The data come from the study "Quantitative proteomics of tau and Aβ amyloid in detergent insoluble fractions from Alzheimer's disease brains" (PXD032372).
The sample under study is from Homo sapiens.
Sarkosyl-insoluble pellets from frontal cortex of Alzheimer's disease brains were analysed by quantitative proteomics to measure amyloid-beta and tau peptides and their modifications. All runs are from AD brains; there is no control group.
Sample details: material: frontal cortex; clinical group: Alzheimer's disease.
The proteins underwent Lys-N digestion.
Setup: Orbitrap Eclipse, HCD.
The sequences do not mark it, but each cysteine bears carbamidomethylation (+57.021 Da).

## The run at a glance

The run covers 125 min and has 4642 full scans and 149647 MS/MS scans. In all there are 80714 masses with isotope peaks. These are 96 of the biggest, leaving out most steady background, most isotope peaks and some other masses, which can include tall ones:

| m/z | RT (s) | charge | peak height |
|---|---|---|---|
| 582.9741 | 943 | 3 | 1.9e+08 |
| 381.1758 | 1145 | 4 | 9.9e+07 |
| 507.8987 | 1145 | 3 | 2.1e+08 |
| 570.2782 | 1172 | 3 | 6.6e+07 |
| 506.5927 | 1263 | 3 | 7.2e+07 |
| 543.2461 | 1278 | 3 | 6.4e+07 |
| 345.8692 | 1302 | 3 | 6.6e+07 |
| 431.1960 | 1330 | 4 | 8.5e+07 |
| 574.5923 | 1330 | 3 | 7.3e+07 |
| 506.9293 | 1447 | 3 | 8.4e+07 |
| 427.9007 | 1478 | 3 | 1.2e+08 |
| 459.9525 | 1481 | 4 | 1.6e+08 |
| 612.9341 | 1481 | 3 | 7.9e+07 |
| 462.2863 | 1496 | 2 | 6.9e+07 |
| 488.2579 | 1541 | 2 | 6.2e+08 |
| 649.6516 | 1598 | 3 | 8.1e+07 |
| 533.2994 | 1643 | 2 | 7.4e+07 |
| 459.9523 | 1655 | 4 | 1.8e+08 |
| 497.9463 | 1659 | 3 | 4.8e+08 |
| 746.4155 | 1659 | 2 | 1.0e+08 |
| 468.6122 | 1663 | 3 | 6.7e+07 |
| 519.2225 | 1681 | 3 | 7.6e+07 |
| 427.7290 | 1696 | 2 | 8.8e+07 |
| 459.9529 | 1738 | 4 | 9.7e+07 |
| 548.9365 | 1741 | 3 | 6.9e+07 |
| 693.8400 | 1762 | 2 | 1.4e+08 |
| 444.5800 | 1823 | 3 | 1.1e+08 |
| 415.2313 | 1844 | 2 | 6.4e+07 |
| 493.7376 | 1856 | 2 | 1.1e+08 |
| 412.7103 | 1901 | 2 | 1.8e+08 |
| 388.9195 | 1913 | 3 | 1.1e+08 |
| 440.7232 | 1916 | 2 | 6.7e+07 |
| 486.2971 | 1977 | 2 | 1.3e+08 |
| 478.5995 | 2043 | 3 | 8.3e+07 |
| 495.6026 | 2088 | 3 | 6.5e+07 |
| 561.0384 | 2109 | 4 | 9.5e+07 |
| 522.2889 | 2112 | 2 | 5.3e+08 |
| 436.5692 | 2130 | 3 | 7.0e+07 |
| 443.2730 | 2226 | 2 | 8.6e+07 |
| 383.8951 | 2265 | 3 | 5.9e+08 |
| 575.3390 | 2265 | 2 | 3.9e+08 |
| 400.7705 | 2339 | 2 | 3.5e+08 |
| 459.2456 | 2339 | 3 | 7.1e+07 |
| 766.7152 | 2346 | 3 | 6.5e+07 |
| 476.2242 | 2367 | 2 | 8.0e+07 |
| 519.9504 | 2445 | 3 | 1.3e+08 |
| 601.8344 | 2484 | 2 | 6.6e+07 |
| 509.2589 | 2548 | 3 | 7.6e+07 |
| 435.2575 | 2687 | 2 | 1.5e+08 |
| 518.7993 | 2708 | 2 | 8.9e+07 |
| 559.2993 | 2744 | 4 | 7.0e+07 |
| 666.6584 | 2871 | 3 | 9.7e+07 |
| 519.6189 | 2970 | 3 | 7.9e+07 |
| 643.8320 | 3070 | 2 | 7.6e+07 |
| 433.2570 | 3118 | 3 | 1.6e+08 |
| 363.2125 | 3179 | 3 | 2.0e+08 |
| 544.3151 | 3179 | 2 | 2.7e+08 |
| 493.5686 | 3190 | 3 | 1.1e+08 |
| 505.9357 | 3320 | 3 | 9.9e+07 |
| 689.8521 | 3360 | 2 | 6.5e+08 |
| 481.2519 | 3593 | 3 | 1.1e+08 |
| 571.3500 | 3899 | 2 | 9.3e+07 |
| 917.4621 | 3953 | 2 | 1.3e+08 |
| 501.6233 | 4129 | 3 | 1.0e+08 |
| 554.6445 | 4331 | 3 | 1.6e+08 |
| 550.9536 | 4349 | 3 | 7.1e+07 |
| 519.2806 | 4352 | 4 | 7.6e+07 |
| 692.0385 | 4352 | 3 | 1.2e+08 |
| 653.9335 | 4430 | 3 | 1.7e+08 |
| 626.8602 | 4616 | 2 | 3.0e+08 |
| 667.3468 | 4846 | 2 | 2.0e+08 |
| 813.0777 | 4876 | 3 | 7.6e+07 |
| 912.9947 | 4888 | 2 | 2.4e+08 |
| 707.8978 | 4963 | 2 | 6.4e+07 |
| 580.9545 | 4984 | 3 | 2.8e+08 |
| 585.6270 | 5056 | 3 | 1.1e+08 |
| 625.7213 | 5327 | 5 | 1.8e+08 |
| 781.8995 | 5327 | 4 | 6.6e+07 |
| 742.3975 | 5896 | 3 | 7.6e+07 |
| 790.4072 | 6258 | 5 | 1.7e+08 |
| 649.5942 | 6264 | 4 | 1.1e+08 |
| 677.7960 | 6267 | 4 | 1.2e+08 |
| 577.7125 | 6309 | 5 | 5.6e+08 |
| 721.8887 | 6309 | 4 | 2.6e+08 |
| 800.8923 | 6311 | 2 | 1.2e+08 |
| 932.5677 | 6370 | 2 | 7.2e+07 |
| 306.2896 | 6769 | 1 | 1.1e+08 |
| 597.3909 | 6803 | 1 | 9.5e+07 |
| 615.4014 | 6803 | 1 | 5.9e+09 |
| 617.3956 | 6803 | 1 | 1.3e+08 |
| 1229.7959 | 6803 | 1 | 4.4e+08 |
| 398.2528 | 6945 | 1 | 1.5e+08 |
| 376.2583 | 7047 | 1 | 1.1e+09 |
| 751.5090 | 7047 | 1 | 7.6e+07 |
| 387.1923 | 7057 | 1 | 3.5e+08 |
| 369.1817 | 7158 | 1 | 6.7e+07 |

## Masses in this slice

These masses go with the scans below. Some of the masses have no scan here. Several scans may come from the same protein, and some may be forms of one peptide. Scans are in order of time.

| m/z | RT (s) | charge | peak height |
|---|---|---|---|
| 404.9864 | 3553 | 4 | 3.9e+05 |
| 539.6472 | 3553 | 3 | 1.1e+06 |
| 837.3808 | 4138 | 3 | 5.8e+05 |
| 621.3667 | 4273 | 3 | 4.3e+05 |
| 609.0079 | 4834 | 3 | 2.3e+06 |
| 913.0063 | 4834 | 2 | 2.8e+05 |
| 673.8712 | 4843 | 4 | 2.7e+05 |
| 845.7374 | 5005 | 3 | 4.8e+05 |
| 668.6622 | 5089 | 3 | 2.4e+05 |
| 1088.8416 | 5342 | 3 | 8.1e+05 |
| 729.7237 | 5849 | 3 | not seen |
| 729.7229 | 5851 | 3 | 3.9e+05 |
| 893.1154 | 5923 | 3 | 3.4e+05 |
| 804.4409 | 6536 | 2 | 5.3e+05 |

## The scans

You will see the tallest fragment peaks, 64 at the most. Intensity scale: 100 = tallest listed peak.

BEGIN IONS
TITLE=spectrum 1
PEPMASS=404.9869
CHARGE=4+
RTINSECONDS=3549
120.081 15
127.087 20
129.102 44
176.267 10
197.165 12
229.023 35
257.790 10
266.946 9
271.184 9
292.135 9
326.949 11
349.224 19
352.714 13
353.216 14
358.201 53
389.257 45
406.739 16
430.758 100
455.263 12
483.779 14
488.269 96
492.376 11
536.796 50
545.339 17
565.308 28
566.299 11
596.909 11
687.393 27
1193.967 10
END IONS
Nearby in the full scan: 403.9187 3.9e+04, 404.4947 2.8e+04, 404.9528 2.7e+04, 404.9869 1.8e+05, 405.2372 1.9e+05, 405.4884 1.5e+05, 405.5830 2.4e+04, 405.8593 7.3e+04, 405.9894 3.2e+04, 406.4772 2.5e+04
Peak annotations: 352.71 is y5++; 430.76 is y7++; 488.27 is y8++; 536.80 is y9++; 358.20 is y9+++; 565.31 is y10++; 389.26 is b3; 545.34 is b5; 687.39 is y5-NH3; 120.08 is imm(F)
Putative peptide: KFLVGPDGVPLRRY
Assignment confidence: 0.90
Not ruled out: none in contention
Protein: Glutathione peroxidase 1 (GPX1, P07203)

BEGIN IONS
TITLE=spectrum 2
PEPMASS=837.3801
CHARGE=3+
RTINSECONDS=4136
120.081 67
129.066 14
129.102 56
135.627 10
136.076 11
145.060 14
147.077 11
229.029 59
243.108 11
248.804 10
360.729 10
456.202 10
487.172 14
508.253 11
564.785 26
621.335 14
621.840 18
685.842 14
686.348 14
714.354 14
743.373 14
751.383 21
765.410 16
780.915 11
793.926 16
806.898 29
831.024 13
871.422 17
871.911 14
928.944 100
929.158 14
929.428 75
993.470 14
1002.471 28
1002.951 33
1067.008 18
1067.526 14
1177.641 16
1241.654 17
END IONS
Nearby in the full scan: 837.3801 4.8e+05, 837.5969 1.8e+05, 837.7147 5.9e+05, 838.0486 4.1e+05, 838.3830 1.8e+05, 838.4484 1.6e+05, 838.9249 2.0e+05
Peak annotations: 147.08 is y2; 508.25 is b8++; 564.79 is b9++; 1241.65 is b10; 621.34 is b10++; 685.84 is b11++; 714.35 is b12++; 806.90 is b14++; 871.42 is b15++; 928.94 is b16++; 1002.47 is b17++; 1067.01 is b18++; 129.07 is y2-H2O; 993.47 is b17-H2O++; 145.06 is internal SG; 243.11 is internal GGQ; 120.08 is imm(F); 136.08 is imm(Y); 621.84 is b10++ isotope; 686.35 is b11++ isotope
Putative peptide: KEIETYHNLLEGGQEDFESSGAG
Assignment confidence: 0.99
Not ruled out: none in contention
Protein: Keratin, type I cytoskeletal 9 (KRT9, P35527) (or a close relative), a common contaminant

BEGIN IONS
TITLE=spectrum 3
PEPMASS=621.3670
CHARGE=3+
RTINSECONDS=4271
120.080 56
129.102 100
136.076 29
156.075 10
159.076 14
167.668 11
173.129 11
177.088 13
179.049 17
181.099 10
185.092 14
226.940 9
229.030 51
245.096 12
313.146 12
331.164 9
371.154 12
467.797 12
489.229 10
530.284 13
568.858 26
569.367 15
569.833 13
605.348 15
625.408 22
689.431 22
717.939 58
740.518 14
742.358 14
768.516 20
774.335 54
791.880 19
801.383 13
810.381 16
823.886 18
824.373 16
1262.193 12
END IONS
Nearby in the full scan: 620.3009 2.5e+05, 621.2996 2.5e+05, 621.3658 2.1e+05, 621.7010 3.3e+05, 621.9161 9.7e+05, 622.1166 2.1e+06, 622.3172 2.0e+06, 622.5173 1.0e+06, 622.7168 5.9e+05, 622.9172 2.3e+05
Peak annotations: 177.09 is y2; 331.16 is y4; 568.86 is b10++; 625.41 is b11++; 689.43 is b12++; 717.94 is b13++; 159.08 is y2-H2O; 313.15 is y4-H2O
Putative peptide: KTVLQRPLSLIQGPPGTG
Assignment confidence: 0.90
Not ruled out: none in contention
Protein: Regulator of nonsense transcripts 1 (UPF1, Q92900)

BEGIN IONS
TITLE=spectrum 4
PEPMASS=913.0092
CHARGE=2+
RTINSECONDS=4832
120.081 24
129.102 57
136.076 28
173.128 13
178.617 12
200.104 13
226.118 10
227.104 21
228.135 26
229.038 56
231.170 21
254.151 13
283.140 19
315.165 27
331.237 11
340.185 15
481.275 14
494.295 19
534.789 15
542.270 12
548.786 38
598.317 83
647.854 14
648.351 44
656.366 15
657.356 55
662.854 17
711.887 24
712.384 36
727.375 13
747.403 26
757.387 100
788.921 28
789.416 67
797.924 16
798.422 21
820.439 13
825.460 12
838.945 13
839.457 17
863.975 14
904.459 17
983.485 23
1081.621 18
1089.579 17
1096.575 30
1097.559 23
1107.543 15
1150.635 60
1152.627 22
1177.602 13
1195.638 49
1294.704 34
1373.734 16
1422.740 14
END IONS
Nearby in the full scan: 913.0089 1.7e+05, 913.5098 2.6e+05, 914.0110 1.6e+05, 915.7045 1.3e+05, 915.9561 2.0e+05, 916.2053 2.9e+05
Peak annotations: 231.17 is y2; 757.39 is b6; 983.49 is b8; 1096.58 is b9; 548.79 is b9++; 1195.64 is b10; 598.32 is b10++; 1294.70 is b11; 647.85 is b11++; 1422.74 is b12; 711.89 is b12++; 747.40 is b13++; 797.92 is b14++; 1177.60 is b10-H2O; 788.92 is b14-H2O++; 789.42 is b14-NH3++; 838.95 is b15-NH3++; 200.10 is internal QA; 227.10 is internal PE; 228.14 is internal VQ; 340.19 is internal PEI; 712.38 is b12++ isotope; 798.42 is b14++ isotope
Putative peptide: KRDIEDPEIVVQATVL
Assignment confidence: 0.99
Not ruled out: none in contention
Protein: Pyridoxal kinase (PDXK, O00764)

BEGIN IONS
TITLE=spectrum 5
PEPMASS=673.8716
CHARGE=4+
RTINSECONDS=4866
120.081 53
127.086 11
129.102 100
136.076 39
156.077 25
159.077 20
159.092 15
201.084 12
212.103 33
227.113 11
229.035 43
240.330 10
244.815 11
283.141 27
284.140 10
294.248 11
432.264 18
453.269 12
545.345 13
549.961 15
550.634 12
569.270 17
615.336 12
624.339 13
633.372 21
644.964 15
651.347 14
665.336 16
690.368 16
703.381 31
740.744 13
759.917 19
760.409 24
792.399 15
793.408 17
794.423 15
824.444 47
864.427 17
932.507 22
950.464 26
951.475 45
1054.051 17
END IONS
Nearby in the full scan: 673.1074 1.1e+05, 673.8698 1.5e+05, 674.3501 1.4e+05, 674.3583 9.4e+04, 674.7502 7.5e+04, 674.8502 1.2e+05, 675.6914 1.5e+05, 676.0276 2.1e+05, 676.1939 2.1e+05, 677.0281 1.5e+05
Peak annotations: 690.37 is y6; 932.51 is y8; 703.38 is b12++; 759.92 is b13++; 824.44 is b14++; 549.96 is b14+++; 129.10 is y1-H2O
Putative peptide: KEVTQLRHGVQELEIELQSQLSK
Assignment confidence: 0.60
Not ruled out: none in contention
Protein: Keratin, type I cytoskeletal 9 (KRT9, P35527) (or a close relative), a common contaminant, if the peptide is right

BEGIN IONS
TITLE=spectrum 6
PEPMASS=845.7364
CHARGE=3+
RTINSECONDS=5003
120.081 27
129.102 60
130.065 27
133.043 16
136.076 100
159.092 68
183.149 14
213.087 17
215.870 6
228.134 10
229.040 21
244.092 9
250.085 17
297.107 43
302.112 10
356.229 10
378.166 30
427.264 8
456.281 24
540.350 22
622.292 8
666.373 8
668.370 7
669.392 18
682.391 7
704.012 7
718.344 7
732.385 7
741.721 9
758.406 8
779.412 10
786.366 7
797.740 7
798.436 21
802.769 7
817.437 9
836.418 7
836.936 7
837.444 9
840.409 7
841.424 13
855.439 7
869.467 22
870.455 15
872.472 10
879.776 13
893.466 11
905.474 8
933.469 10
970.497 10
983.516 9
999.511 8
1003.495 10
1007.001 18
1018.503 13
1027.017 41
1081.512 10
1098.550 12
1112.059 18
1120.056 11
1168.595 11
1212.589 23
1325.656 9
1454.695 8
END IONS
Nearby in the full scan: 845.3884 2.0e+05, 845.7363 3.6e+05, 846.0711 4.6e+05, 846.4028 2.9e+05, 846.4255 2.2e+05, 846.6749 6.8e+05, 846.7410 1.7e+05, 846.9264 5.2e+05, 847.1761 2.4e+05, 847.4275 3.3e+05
Peak annotations: 297.11 is y2; 1081.51 is y8; 356.23 is b3; 427.26 is b4; 540.35 is b5; 669.39 is b6; 798.44 is b7; 869.47 is b8; 983.52 is b9; 1212.59 is b11; 1325.66 is b12; 1454.70 is b13; 905.47 is b16++; 1027.02 is b18++; 1120.06 is b19++; 840.41 is b15-NH3++; 1018.50 is b18-NH3++; 228.13 is internal VQ; 244.09 is internal EN; 302.11 is internal DW; 136.08 is imm(Y); 159.09 is imm(W)
Putative peptide: KVQALEEANNDLENKIQDWYD
Assignment confidence: 0.99
Not ruled out: none in contention
Protein: Keratin, type I cytoskeletal 9 (KRT9, P35527) (or a close relative), a common contaminant

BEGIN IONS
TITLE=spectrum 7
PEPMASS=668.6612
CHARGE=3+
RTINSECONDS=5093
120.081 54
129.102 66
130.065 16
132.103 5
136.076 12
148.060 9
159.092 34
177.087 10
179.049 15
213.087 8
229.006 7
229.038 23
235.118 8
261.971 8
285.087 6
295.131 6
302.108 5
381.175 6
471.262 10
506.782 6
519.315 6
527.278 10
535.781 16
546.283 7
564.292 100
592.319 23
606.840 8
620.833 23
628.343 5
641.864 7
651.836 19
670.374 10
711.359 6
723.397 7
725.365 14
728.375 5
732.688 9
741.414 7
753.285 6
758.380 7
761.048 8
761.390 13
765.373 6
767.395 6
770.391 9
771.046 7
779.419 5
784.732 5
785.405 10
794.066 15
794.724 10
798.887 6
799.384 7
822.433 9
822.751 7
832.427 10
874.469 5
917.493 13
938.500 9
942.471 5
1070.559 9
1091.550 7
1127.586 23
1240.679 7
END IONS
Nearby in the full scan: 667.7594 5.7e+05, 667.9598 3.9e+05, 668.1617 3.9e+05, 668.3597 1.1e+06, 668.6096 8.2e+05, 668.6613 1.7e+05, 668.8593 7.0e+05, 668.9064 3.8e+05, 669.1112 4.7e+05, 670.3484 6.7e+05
Peak annotations: 148.06 is y1; 295.13 is y2; 1091.55 is b10; 546.28 is b10++; 651.84 is b12++; 725.37 is b13++; 798.89 is b14++; 741.41 is b7-NH3; 120.08 is imm(F); 136.08 is imm(Y); 799.38 is b14++ isotope
Putative peptide: KYVRPGGGFEPNFM(ox)LFE
Assignment confidence: 0.90
Not ruled out: none in contention
Protein: Glutathione peroxidase 1 (GPX1, P07203)

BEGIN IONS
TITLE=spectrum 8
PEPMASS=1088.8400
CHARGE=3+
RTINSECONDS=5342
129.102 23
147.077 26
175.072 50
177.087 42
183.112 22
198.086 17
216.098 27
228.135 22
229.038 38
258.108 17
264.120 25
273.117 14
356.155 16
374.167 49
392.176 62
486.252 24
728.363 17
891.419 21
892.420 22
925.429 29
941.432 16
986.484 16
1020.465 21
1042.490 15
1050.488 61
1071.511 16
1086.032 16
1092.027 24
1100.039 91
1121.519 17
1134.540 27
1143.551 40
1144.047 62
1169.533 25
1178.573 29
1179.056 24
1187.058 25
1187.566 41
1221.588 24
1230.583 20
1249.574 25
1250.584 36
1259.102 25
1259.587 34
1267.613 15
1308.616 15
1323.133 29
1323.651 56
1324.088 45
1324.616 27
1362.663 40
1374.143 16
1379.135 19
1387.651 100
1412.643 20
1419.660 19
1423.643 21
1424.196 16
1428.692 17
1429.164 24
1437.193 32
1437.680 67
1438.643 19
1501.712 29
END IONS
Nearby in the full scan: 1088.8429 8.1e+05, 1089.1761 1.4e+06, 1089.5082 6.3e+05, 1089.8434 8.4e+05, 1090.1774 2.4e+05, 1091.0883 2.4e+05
Peak annotations: 177.09 is y2; 264.12 is y3; 392.18 is y4; 1187.57 is y22++; 486.25 is b4; 728.36 is b6; 891.42 is b7; 1020.47 is b8; 1121.52 is b9; 1249.57 is b10; 1362.66 is b11; 1050.49 is b17++; 1100.04 is b18++; 1143.55 is b19++; 1187.06 is b20++; 1230.58 is b21++; 1259.10 is b22++; 1323.13 is b23++; 1387.65 is b24++; 1437.19 is b25++; 374.17 is y4-H2O; 892.42 is y17-H2O++; 1179.06 is y22-NH3++; 1324.09 is y24-H2O++; 1324.62 is y24-NH3++; 1134.54 is b19-H2O++; 1178.57 is b20-NH3++; 1221.59 is b21-H2O++; 1250.58 is b22-NH3++; 1379.14 is b24-NH3++; 147.08 is internal SS-CO; 175.07 is internal SS; 198.09 is internal QS-H2O; 216.10 is internal QS; 228.14 is internal VQ; 258.11 is internal QE; 1144.05 is b19++ isotope
Putative peptide: KDIENQYETQITQIEHEVSSSGQEVQSSA
Assignment confidence: 0.99
Not ruled out: none in contention
Protein: Keratin, type I cytoskeletal 9 (KRT9, P35527) (or a close relative), a common contaminant

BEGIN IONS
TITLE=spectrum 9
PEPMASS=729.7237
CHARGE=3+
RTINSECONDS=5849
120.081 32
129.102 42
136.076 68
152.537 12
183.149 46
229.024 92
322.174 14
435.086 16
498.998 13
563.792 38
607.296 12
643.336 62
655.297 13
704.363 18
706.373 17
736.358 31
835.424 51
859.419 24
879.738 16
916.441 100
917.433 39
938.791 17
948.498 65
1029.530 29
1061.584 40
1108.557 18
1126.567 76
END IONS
Peak annotations: 643.34 is y5; 322.17 is y5++; 859.42 is y7; 916.44 is y8; 1029.53 is y9; 1126.57 is y10; 563.79 is y10++; 736.36 is b6; 835.42 is b7; 948.50 is b8; 1061.58 is b9; 1108.56 is y10-H2O; 136.08 is imm(Y)
Putative peptide: KDSYIEVLLPLGSEPELRE
Assignment confidence: 0.90
Not ruled out: none in contention
Protein: Acyl-coenzyme A thioesterase 9, mitochondrial (ACOT9, Q9Y305)

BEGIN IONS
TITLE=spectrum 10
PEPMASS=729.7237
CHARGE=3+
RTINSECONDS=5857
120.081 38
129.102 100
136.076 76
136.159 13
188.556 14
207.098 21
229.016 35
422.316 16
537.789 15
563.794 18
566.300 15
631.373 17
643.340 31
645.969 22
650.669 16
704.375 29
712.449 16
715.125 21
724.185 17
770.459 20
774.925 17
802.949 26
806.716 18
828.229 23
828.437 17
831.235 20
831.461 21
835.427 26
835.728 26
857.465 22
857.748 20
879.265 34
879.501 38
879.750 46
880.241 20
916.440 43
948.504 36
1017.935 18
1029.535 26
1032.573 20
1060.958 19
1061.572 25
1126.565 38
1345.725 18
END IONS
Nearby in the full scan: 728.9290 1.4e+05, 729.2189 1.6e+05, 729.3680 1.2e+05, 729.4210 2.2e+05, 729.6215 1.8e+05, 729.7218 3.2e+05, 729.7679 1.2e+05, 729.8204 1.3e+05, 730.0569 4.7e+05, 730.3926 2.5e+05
The same precursor as scan 9 and at about the same time. The peaks in common include that scan's b7, b8, b9, y5, y8, y9, y10 and y10++.
Peak annotations: 643.34 is y5; 916.44 is y8; 1029.54 is y9; 1126.57 is y10; 563.79 is y10++; 835.43 is b7; 948.50 is b8; 1061.57 is b9; 136.08 is imm(Y)
Putative peptide: KDSYIEVLLPLGSEPELRE
Assignment confidence: 0.90
Not ruled out: none in contention
Protein: Acyl-coenzyme A thioesterase 9, mitochondrial (ACOT9, Q9Y305)

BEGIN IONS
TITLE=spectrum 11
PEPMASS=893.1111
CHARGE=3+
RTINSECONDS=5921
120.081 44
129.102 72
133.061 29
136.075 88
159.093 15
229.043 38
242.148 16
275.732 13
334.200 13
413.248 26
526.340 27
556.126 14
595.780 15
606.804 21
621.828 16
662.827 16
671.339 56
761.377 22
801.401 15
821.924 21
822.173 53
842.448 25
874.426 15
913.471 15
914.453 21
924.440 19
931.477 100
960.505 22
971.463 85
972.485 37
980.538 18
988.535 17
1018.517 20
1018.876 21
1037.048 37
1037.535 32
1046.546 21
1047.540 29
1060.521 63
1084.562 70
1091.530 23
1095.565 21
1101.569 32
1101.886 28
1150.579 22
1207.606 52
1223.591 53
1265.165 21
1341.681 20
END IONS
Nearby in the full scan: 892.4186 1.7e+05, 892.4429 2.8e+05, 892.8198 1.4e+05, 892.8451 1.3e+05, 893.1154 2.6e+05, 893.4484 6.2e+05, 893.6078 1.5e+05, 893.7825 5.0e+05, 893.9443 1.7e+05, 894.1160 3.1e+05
Peak annotations: 133.06 is y1; 761.38 is y6; 931.48 is y8; 1060.52 is y9; 1223.59 is y10; 413.25 is b4; 526.34 is b5; 842.45 is b8; 971.46 is b9; 1084.56 is b10; 606.80 is b11++; 1341.68 is b12; 671.34 is b12++; 1037.05 is b18++; 1150.58 is b20++; 1207.61 is b21++; 914.45 is y8-NH3; 662.83 is b12-NH3++; 242.15 is internal LQ; 136.08 is imm(Y)
Putative peptide: KGQVLNSDELQELYEGLRLNNMN
Assignment confidence: 0.99
Not ruled out: none in contention
Protein: Pyridoxal kinase (PDXK, O00764)

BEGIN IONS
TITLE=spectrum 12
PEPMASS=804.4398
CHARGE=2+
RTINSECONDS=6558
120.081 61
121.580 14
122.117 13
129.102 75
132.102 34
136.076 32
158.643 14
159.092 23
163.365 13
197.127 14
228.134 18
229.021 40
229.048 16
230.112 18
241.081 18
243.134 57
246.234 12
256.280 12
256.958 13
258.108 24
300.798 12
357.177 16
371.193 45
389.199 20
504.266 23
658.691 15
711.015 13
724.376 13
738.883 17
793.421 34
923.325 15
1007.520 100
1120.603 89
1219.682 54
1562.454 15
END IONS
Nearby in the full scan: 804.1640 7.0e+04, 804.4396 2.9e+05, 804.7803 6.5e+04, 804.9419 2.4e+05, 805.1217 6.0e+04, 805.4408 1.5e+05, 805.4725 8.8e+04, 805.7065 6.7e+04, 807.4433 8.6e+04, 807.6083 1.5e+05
Peak annotations: 132.10 is y1; 389.20 is y3; 793.42 is b7; 1007.52 is b9; 504.27 is b9++; 1120.60 is b10; 1219.68 is b11; 738.88 is b13++; 243.13 is y2-H2O; 371.19 is y3-H2O; 228.13 is internal VQ; 230.11 is internal QE-CO; 258.11 is internal QE; 357.18 is internal VQE; 120.08 is imm(F)
Putative peptide: KSFLAM(ox)VVDIVQEL
Assignment confidence: 0.90
Not ruled out: none in contention
Protein: Pyridoxal kinase (PDXK, O00764)

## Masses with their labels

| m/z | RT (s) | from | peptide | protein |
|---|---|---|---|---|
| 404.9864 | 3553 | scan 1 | KFLVGPDGVPLRRY | GPX1 |
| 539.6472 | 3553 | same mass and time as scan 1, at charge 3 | KFLVGPDGVPLRRY | GPX1 |
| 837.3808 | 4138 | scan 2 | KEIETYHNLLEGGQEDFESSGAG | KRT9 (or a close relative), a contaminant |
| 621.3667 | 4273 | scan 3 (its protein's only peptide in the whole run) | KTVLQRPLSLIQGPPGTG | UPF1 (rests on one peptide) |
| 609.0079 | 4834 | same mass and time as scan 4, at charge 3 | KRDIEDPEIVVQATVL | PDXK |
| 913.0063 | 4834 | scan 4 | KRDIEDPEIVVQATVL | PDXK |
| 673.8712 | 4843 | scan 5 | KEVTQLRHGVQELEIELQSQLSK (uncertain) | KRT9 (or a close relative), a contaminant, if the peptide is right |
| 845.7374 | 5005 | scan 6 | KVQALEEANNDLENKIQDWYD | KRT9 (or a close relative), a contaminant |
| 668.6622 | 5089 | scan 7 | KYVRPGGGFEPNFM(ox)LFE | GPX1 |
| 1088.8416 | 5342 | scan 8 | KDIENQYETQITQIEHEVSSSGQEVQSSA | KRT9 (or a close relative), a contaminant |
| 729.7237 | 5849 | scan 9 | KDSYIEVLLPLGSEPELRE | ACOT9 |
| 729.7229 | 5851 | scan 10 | KDSYIEVLLPLGSEPELRE | ACOT9 |
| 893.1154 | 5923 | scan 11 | KGQVLNSDELQELYEGLRLNNMN | PDXK |
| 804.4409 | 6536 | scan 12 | KSFLAM(ox)VVDIVQEL | PDXK |

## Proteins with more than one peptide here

- Scans 1 and 7: 2 peptides of Glutathione peroxidase 1 (GPX1, P07203). These scans cover residues 97-113 and 166-179 of its 203 residues.
- Scans 2, 6 and 8: 3 peptides of Keratin, type I cytoskeletal 9 (KRT9, P35527), a common contaminant. These scans cover residues 170-190, 339-367 and 449-471 of its 623 residues. Scan 5 may belong here too.
- Scans 4, 11 and 12: 3 peptides of Pyridoxal kinase (PDXK, O00764). These scans cover residues 53-75, 88-101 and 297-312 of its 312 residues.